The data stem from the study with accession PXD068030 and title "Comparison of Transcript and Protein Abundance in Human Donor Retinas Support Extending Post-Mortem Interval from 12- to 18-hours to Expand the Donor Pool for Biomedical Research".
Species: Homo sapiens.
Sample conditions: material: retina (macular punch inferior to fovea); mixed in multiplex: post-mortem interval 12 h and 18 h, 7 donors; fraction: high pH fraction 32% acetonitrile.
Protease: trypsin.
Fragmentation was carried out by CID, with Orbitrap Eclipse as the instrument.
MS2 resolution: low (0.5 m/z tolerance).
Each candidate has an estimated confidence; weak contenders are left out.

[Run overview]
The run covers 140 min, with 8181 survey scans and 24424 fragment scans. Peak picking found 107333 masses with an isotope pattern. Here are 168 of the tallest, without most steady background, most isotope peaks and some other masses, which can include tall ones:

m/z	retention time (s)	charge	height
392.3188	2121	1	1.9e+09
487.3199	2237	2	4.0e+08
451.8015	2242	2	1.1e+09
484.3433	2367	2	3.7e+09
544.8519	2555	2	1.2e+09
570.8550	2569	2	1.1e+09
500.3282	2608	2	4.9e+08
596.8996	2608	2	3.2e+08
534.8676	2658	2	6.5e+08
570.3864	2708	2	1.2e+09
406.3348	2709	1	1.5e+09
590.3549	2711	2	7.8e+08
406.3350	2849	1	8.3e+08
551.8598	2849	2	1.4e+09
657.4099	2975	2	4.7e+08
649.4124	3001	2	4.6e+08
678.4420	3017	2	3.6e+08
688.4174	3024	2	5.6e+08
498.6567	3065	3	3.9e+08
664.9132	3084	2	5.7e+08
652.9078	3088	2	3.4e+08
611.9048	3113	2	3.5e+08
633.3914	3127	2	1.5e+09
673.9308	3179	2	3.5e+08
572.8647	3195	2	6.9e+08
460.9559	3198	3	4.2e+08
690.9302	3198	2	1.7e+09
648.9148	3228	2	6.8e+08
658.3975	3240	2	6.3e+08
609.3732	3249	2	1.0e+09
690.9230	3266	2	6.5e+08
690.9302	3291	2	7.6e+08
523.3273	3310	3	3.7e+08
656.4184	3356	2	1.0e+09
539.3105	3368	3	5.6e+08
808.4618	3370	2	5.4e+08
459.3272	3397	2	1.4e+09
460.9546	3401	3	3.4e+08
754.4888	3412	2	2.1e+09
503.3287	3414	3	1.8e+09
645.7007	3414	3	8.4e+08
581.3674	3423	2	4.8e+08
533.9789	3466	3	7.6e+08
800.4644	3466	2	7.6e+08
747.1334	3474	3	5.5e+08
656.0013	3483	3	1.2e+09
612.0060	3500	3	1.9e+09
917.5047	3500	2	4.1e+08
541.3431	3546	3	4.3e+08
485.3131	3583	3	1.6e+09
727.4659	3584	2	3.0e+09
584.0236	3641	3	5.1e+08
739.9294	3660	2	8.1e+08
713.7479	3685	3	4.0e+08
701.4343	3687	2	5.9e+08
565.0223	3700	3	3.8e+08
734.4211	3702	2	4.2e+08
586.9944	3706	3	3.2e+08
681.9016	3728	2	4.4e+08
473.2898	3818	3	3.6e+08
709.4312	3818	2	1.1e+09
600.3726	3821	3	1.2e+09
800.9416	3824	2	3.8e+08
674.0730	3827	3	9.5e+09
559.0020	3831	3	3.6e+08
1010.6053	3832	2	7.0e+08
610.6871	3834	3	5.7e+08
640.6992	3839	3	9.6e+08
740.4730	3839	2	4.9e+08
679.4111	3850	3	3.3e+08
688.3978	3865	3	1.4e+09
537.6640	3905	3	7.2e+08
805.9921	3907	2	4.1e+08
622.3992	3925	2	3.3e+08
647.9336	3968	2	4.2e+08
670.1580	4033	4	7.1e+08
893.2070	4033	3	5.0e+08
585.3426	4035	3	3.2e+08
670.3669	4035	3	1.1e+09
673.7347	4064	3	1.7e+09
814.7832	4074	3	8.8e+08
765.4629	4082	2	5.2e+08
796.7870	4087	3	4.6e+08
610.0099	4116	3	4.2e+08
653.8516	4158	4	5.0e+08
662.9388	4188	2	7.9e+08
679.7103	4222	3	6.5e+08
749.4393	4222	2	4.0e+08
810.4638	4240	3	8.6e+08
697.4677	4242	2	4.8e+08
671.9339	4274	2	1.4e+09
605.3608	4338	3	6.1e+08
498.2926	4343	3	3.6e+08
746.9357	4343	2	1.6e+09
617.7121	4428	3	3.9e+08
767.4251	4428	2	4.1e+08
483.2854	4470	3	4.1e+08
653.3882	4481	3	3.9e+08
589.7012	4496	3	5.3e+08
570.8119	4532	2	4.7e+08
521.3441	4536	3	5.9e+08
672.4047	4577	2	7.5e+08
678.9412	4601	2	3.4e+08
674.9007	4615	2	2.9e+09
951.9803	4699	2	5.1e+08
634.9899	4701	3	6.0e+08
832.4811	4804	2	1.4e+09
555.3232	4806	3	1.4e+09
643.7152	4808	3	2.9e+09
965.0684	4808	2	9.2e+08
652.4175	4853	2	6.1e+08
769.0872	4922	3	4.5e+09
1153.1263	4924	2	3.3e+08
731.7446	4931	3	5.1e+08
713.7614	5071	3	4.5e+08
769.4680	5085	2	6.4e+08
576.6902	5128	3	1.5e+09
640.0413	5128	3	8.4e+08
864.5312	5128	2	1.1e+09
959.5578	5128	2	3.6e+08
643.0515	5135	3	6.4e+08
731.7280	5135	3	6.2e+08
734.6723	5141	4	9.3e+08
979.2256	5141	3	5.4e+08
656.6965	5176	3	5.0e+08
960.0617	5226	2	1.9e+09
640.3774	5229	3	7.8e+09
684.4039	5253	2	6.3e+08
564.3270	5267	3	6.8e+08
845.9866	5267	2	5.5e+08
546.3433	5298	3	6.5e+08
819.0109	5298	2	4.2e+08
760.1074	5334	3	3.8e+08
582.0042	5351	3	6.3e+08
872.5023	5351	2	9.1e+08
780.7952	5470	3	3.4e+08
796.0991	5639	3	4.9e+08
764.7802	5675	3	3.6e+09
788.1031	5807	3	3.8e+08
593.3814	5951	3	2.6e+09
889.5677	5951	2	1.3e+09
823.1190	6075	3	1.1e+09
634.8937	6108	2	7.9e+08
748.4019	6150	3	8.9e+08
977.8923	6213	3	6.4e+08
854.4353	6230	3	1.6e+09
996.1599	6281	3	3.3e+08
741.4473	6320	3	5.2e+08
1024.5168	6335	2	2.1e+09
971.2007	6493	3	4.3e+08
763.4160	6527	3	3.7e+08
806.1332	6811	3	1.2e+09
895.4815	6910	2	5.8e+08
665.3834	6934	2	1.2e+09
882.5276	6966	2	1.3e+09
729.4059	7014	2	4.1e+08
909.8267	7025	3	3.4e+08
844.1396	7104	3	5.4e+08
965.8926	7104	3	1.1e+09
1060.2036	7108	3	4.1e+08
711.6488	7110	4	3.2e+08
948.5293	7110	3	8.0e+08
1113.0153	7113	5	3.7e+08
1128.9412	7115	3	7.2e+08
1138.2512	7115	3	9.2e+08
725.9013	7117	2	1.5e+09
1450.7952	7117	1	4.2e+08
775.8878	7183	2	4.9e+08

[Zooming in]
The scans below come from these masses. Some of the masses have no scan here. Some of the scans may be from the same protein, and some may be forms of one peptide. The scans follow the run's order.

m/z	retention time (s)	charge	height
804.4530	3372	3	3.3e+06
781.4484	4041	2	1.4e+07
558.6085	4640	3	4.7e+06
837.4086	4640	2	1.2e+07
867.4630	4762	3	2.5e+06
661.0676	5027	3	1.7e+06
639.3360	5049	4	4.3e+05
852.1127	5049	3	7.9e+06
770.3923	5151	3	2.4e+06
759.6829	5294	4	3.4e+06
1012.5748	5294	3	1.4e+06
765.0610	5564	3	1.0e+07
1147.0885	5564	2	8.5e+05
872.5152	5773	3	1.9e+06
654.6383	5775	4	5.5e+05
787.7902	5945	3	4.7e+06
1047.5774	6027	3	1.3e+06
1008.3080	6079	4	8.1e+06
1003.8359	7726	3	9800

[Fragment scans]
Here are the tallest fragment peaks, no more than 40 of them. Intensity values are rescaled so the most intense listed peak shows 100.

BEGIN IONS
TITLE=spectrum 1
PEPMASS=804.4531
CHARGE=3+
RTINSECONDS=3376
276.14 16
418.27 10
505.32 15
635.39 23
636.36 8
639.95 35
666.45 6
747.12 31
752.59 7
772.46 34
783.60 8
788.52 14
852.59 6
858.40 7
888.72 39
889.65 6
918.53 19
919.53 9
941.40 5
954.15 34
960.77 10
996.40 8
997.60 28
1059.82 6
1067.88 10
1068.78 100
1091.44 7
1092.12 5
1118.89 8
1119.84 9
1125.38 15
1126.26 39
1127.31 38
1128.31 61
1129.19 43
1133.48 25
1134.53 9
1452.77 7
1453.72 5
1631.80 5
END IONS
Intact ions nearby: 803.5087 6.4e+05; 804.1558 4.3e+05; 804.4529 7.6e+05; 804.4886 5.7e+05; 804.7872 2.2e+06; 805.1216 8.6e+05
Fragment ions: y2 +TR at 276.14 | y10 at 1133.48 | y11²⁺ +K[TMTpro] at 783.60 | y14²⁺ +PPF at 954.15 | y15²⁺ +S at 997.60 | b1 +[TMTpro]-L at 418.27 | b2 +S at 505.32 | b6²⁺ at 639.95 | b8²⁺ +PQ at 752.59 | b10²⁺ +VT at 852.59 | b12²⁺ +SE at 960.77 | b14²⁺ +TD at 1068.78 | b15²⁺ +T at 1118.89 | b14-H2O²⁺ at 1059.82 | y10 isotope at 1134.53
Top hit: [TMTpro]-LSPPFK[TMTpro]PQVTSETDTR [very high]

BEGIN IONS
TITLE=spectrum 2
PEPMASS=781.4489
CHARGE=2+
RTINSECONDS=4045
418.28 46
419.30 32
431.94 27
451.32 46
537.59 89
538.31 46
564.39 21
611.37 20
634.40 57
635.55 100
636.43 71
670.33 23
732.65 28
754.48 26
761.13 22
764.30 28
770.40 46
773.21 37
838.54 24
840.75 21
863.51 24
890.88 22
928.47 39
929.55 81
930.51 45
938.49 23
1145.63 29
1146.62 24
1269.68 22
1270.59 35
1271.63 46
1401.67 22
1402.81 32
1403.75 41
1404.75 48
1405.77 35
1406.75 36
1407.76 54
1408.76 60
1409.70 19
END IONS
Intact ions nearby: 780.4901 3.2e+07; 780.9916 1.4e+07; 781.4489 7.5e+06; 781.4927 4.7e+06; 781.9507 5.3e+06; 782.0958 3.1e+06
Fragment ions: y1 +K[TMTpro] at 451.32 | y2 +C[Carbamidomethyl] at 611.37 | y5 +FGL at 928.47 | b1 +[TMTpro]-I at 418.28 | b3 +TD at 634.40 | b5 +FG at 838.54
Top hit: [TMTpro]-ITDFGLC[Carbamidomethyl]K[TMTpro] [moderate]; alternatively [TMTpro]-LTDFGLC[Carbamidomethyl]K[TMTpro] [very low]
Leucine and isoleucine cannot be told apart here.

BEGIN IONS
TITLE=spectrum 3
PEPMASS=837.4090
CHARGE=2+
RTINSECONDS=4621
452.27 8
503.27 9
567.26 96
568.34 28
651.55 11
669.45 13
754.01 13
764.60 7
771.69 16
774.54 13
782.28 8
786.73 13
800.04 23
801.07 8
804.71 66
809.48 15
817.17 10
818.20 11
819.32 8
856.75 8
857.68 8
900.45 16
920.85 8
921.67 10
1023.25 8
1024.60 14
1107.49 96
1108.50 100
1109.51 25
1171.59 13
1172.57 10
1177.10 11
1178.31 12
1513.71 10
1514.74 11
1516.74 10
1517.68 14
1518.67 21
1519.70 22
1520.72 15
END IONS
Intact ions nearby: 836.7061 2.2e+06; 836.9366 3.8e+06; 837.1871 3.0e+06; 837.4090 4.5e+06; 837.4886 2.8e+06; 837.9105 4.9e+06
Fragment ions: y4 at 503.27 | y9 at 1107.49 | b1 +[TMTpro]-F at 452.27 | b2 +D at 567.26 | b6 at 1024.60 | b7 +F at 1171.59 | b2 isotope at 568.34 | b7 isotope at 1172.57
Top hit: [TMTpro]-FDPSC[Carbamidomethyl]LFPAC[Carbamidomethyl]R [high]

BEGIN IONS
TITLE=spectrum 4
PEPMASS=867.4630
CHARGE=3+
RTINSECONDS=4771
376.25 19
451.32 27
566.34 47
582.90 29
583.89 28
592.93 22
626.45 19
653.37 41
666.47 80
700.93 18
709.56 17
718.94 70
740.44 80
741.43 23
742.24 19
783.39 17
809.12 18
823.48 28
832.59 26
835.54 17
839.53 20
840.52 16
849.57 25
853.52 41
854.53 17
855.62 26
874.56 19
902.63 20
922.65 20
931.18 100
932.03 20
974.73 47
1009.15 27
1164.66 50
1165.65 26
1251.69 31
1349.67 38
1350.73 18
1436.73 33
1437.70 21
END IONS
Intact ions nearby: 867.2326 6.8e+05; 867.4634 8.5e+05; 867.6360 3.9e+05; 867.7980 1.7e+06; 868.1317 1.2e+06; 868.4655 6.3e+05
Fragment ions: y1 +K[TMTpro] at 451.32 | y2 +D at 566.34 | y3 +S at 653.37 | y4 +S at 740.44 | y5 +L at 853.52 | y8 +PTI at 1164.66 | y8²⁺ at 582.90 | y9 +S at 1251.69 | y9²⁺ at 626.45 | b1 +[TMTpro]-A at 376.25 | b4 +PYF at 783.39 | b10 at 1349.67 | b11 +S at 1436.73 | b11²⁺ at 718.94 | b14²⁺ +PTI at 874.56 | b15²⁺ +L at 931.18 | b16²⁺ +S at 974.73 | y5-H2O at 835.54 | b9-H2O²⁺ at 592.93 | b10-H2O²⁺ at 666.47 | b13-H2O²⁺ at 809.12 | b17-H2O²⁺ at 1009.15 | y4 isotope at 741.43 | y5 isotope at 854.53 | y8 isotope at 1165.65 | b10 isotope at 1350.73 | b11 isotope at 1437.70
Top hit: [TMTpro]-APYFSGSSTFSPTILSSDK[TMTpro] [very high]

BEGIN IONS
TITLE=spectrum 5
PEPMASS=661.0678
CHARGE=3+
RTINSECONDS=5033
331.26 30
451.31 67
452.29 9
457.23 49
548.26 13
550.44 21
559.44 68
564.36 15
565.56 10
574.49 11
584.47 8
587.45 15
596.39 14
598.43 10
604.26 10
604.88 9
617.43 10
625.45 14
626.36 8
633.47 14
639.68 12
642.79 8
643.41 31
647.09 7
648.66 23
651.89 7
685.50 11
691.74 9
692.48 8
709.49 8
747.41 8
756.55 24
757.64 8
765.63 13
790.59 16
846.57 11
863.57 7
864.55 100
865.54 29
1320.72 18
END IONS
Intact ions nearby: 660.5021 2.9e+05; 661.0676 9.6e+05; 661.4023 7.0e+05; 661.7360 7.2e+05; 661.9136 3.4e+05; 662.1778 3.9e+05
Fragment ions: y1 +K[TMTpro] at 451.31 | y2 +L at 564.36 | y3²⁺ +P at 331.26 | y4 +E at 790.59 | y7²⁺ +PTE at 559.44 | b5 at 864.55 | b8²⁺ +PTE at 596.39 | b9 +E at 1320.72 | y3-H2O at 643.41 | y7-H2O²⁺ at 550.44 | b4-H2O at 747.41 | b5-H2O at 846.57 | b8-H2O²⁺ at 587.45 | b9-H2O²⁺ at 651.89 | y1 isotope at 452.29 | b5 isotope at 865.54
Top hit: [TMTpro]-LFLSVPTEEPLK[TMTpro] [very high]

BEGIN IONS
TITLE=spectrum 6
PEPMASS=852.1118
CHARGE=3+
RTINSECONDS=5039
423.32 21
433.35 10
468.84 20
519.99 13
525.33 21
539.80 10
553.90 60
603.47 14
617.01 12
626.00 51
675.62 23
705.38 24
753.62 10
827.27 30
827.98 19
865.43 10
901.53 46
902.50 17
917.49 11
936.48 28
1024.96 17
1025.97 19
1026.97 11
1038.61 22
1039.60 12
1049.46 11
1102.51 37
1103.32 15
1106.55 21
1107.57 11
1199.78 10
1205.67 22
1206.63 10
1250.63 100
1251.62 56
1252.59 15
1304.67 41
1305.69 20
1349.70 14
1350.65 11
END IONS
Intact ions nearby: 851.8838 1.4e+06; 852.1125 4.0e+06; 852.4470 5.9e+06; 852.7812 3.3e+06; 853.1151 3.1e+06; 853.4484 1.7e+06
Fragment ions: y8 at 901.53 | y9 +H at 1038.61 | y9²⁺ at 519.99 | y11 +PD at 1250.63 | y11²⁺ at 626.00 | y12 +V at 1349.70 | y12²⁺ at 675.62 | y14²⁺ +GV at 753.62 | b4 at 865.43 | b4²⁺ at 433.35 | b5 +A at 936.48 | b6 +L at 1049.46 | b7 +G at 1106.55 | b7²⁺ at 553.90 | b8 +V at 1205.67 | b8²⁺ at 603.47 | b9 +V at 1304.67 | y6 or b3 at 705.38 | y8 isotope at 902.50 | y9 isotope at 1039.60 | b7 isotope at 1107.57 | b8 isotope at 1206.63 | y11 isotope at 1251.62 | b9 isotope at 1305.69 | y12 isotope at 1350.65
Top hit: [TMTpro]-DWVC[Carbamidomethyl]ALGVVPDHPVLLSGC[Carbamidomethyl]R [high]

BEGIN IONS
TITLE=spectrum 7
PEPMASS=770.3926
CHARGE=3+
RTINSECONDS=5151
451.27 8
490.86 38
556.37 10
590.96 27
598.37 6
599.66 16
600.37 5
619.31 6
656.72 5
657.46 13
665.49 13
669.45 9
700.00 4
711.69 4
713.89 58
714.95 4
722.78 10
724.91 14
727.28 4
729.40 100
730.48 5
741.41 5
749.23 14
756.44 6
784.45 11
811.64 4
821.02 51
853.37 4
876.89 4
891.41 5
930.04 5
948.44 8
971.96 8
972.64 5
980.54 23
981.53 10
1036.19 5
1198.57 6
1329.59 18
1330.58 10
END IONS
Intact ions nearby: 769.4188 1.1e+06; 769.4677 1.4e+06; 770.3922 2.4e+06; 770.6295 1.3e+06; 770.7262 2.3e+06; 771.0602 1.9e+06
Fragment ions: y1 +K[TMTpro] at 451.27 | y2 +M[Oxidation] at 598.37 | y3 +E at 727.28 | y4 +G at 784.45 | y6 +PV at 980.54 | y6²⁺ at 490.86 | y7²⁺ +M at 556.37 | b7 at 1198.57 | b7²⁺ at 599.66 | b8 +M at 1329.59 | b8²⁺ at 665.49 | b9²⁺ +P at 713.89 | b13²⁺ at 930.04 | b7-H2O²⁺ at 590.96 | y6 isotope at 981.53 | b8 isotope at 1330.58
Top hit: [TMTpro]-VWNMDTFMPVGEM[Oxidation]K[TMTpro] [high]

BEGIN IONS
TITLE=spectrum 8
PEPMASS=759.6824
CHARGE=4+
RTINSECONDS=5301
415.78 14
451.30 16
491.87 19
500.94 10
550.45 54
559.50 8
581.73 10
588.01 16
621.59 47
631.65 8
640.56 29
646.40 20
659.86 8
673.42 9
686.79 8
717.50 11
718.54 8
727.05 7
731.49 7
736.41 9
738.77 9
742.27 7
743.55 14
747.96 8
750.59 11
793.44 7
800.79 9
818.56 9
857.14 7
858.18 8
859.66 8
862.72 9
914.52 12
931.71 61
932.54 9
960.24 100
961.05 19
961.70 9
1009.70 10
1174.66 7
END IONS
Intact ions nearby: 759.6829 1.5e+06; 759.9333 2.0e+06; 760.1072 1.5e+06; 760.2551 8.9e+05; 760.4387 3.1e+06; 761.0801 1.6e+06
Fragment ions: y1 +K[TMTpro] at 451.30 | y8²⁺ at 631.65 | y11²⁺ +DC[Carbamidomethyl]V at 818.56 | y13²⁺ +PE at 931.71 | y13³⁺ at 621.59 | y14²⁺ +G at 960.24 | y14³⁺ at 640.56 | y15²⁺ +V at 1009.70 | y17³⁺ +ST at 736.41 | b4 at 717.50 | b9 at 1174.66 | b9²⁺ at 588.01
Top hit: [TMTpro]-AEVLISTVGPEDC[Carbamidomethyl]VVPFLTRPK[TMTpro] [high]

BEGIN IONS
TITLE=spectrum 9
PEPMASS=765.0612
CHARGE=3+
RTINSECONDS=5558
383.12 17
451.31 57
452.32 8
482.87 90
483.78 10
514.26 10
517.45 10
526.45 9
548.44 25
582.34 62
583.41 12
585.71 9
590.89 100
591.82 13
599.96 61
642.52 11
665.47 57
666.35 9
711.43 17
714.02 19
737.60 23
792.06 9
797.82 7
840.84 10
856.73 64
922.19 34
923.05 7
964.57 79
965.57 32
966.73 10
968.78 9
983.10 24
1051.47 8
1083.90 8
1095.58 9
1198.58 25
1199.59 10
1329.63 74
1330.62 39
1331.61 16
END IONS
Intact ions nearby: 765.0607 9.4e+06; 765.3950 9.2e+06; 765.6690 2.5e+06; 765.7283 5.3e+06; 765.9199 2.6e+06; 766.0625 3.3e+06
Relative to scan 7, the neutral mass is about 15.99 Da lighter. Recurring here: that scan's b7, b7²⁺, b8, b8²⁺, b9²⁺ and y1. Moved by the same mass, divided by the ion's charge: that scan's b13²⁺ to 922.19, y2 to 582.34, y3 to 711.43, y6 to 964.57, y6²⁺ to 482.87.
Fragment ions: y1 +K[TMTpro] at 451.31 | y2 +M at 582.34 | y3 +E at 711.43 | y6 +PVG at 964.57 | y6²⁺ at 482.87 | y7 +M at 1095.58 | y7²⁺ at 548.44 | b6 at 1051.47 | b6²⁺ at 526.45 | b7 +F at 1198.58 | b7²⁺ at 599.96 | b8 +M at 1329.63 | b8²⁺ at 665.47 | b9²⁺ +P at 714.02 | b11²⁺ +VG at 792.06 | b12²⁺ +E at 856.73 | b13²⁺ +M at 922.19 | b7-H2O²⁺ at 590.89 | y1 isotope at 452.32 | y2 isotope at 583.41 | y6 isotope at 965.57 | b7 isotope at 1199.59 | b8 isotope at 1330.62
Top hit: [TMTpro]-VWNMDTFMPVGEMK[TMTpro] [high]

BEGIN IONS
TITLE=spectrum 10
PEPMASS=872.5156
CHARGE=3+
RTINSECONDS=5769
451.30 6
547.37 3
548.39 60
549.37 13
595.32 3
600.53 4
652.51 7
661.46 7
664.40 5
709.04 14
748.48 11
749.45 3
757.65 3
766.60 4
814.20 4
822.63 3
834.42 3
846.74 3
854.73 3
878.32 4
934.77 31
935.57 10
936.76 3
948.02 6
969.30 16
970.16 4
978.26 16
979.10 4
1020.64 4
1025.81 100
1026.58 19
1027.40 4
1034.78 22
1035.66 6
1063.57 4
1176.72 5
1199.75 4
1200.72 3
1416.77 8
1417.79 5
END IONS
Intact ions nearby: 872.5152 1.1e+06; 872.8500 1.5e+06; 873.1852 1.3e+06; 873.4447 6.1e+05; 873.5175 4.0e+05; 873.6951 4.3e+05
Fragment ions: y1 +K[TMTpro] at 451.30 | y2 +P at 548.39 | y3 +L at 661.46 | y4 +S at 748.48 | y8 at 1199.75 | y8²⁺ at 600.53 | b8²⁺ at 652.51 | b9 +L at 1416.77 | b9²⁺ at 709.04 | b10²⁺ +P at 757.65 | b11²⁺ +L at 814.20 | b13²⁺ +QL at 934.77 | b14²⁺ +S at 978.26 | b15²⁺ +L at 1034.78 | b14-H2O²⁺ at 969.30 | b15-H2O²⁺ at 1025.81 | y2 isotope at 549.37 | y4 isotope at 749.45 | y8 isotope at 1200.72 | b9 isotope at 1417.79
Top hit: [TMTpro]-ILHIDDYELPLQLSLPK[TMTpro] [very high]

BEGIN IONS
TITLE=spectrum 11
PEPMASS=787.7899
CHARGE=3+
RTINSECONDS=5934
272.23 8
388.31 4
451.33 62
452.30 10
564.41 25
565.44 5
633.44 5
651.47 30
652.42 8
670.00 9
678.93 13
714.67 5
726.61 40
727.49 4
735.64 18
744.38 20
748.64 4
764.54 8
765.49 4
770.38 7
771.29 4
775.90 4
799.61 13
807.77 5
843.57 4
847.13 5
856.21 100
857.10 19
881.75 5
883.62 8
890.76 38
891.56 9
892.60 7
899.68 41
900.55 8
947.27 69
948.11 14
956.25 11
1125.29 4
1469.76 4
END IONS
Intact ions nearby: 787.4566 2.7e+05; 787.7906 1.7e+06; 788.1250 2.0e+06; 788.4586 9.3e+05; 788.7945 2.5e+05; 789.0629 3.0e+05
Fragment ions: y1 +K[TMTpro] at 451.33 | y2 +L at 564.41 | y3 +S at 651.47 | y4 +L at 764.54 | b9²⁺ at 678.93 | b10 +L at 1469.76 | b10²⁺ at 735.64 | b11²⁺ +Q at 799.61 | b12²⁺ +L at 856.21 | b13²⁺ +S at 899.68 | b14²⁺ +L at 956.25 | y3-H2O at 633.44 | b9-H2O²⁺ at 670.00 | b10-H2O²⁺ at 726.61 | b12-H2O²⁺ at 847.13 | b13-H2O²⁺ or y13²⁺ at 890.76 | b14-H2O²⁺ or y14²⁺ at 947.27 | y1 isotope at 452.30 | y2 isotope at 565.44 | y3 isotope at 652.42 | y4 isotope at 765.49
Top hit: [TMTpro]-YLGPYLEDTLQLSLK[TMTpro] [very high]

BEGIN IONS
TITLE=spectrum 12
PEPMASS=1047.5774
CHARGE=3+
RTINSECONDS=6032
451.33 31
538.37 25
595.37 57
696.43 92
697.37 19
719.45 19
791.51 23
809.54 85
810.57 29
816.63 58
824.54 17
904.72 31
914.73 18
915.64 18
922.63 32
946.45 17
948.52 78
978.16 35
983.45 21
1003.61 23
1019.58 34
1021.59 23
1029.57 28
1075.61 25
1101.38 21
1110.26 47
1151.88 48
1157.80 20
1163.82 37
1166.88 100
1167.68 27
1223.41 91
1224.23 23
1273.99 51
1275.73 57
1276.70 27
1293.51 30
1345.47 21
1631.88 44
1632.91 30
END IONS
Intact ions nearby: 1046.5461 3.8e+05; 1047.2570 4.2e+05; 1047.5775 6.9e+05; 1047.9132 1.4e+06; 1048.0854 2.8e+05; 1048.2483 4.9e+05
Fragment ions: y1 +K[TMTpro] at 451.33 | y2 +S at 538.37 | y3 +G at 595.37 | y4 +T at 696.43 | y5 +I at 809.54 | y6 +I at 922.63 | y16²⁺ at 983.45 | b7 at 1075.61 | b9 +TV at 1275.73 | b12 +DQI at 1631.88 | b12²⁺ at 816.63 | b18²⁺ at 1110.26 | b19²⁺ +I at 1166.88 | b20²⁺ +I at 1223.41 | b21²⁺ +T at 1273.99 | y5-H2O at 791.51 | b19-H2O²⁺ at 1157.80 | y4 isotope at 697.37 | y5 isotope at 810.57 | b9 isotope at 1276.70 | b12 isotope at 1632.91
Top hit: [TMTpro]-LGPVMC[Carbamidomethyl]LTVDQISSGQDLIITGSK[TMTpro] [high]

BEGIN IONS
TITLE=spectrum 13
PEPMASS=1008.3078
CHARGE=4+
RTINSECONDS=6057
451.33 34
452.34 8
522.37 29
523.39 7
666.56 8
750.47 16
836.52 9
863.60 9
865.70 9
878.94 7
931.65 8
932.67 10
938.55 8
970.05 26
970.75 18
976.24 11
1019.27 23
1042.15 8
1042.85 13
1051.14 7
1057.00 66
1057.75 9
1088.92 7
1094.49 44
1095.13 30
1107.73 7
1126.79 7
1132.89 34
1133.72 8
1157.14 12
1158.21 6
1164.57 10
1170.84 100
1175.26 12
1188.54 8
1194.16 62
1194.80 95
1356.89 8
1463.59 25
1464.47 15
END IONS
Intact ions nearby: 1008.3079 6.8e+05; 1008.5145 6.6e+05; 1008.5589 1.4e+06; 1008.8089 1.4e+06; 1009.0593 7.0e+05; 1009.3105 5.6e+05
Fragment ions: y1 +K[TMTpro] at 451.33 | y2 +A at 522.37 | y4 +DL at 750.47 | y5 +I at 863.60 | y13²⁺ at 1042.15 | b22²⁺ at 1463.59 | y18³⁺ or b14-H2O²⁺ at 865.70 | y1 isotope at 452.34 | y2 isotope at 523.39
Top hit: [TMTpro]-APYFSGSSTFSPTILSSDK[TMTpro]ETIEIIDLAK[TMTpro] [high]

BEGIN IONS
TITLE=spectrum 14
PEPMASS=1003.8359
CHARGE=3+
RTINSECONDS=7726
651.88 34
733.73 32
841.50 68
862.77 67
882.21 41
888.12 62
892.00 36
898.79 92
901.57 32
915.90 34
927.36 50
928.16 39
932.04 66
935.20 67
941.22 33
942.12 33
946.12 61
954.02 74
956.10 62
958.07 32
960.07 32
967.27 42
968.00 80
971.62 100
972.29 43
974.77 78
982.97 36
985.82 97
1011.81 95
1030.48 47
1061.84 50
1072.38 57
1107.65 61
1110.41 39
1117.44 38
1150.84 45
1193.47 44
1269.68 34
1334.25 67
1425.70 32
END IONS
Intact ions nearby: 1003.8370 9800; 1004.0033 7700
Fragment ions: -
Top hit: no peptide assigned

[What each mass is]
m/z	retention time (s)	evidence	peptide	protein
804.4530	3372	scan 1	[TMTpro]-LSPPFK[TMTpro]PQVTSETDTR	AKT1
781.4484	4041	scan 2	[TMTpro]-ITDFGLC[Carbamidomethyl]K[TMTpro] (uncertain)	AKT1 (or a close relative), if the peptide is right
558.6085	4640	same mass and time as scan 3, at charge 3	[TMTpro]-FDPSC[Carbamidomethyl]LFPAC[Carbamidomethyl]R	CA3
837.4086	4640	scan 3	[TMTpro]-FDPSC[Carbamidomethyl]LFPAC[Carbamidomethyl]R	CA3
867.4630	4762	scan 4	[TMTpro]-APYFSGSSTFSPTILSSDK[TMTpro]	KIF21A
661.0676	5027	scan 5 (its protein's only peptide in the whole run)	[TMTpro]-LFLSVPTEEPLK[TMTpro]	GRAMD2B (rests on one peptide)
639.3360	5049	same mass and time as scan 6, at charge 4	[TMTpro]-DWVC[Carbamidomethyl]ALGVVPDHPVLLSGC[Carbamidomethyl]R	KIF21A
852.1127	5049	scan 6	[TMTpro]-DWVC[Carbamidomethyl]ALGVVPDHPVLLSGC[Carbamidomethyl]R	KIF21A
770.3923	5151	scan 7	[TMTpro]-VWNMDTFMPVGEM[Oxidation]K[TMTpro]	KIF21A
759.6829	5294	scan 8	[TMTpro]-AEVLISTVGPEDC[Carbamidomethyl]VVPFLTRPK[TMTpro]	MARS1
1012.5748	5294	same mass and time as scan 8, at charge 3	[TMTpro]-AEVLISTVGPEDC[Carbamidomethyl]VVPFLTRPK[TMTpro]	MARS1
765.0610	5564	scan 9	[TMTpro]-VWNMDTFMPVGEMK[TMTpro]	KIF21A
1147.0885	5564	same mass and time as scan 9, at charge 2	[TMTpro]-VWNMDTFMPVGEMK[TMTpro]	KIF21A
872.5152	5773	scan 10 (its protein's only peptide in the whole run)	[TMTpro]-ILHIDDYELPLQLSLPK[TMTpro]	DPP10 (rests on one peptide)
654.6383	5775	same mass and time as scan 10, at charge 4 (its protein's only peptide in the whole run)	[TMTpro]-ILHIDDYELPLQLSLPK[TMTpro]	DPP10 (rests on one peptide)
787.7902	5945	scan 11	[TMTpro]-YLGPYLEDTLQLSLK[TMTpro]	RANBP6
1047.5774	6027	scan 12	[TMTpro]-LGPVMC[Carbamidomethyl]LTVDQISSGQDLIITGSK[TMTpro]	KIF21A
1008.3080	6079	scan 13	[TMTpro]-APYFSGSSTFSPTILSSDK[TMTpro]ETIEIIDLAK[TMTpro]	KIF21A
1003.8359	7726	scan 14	unassigned	-

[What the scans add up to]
- Scans 4, 6, 7, 9, 12 and 13: 5 peptides of Kinesin-like protein KIF21A (KIF21A, Q7Z4S6). These scans cover residues 514-542, 1492-1515, 1585-1604 and 1610-1623 of its 1674 residues.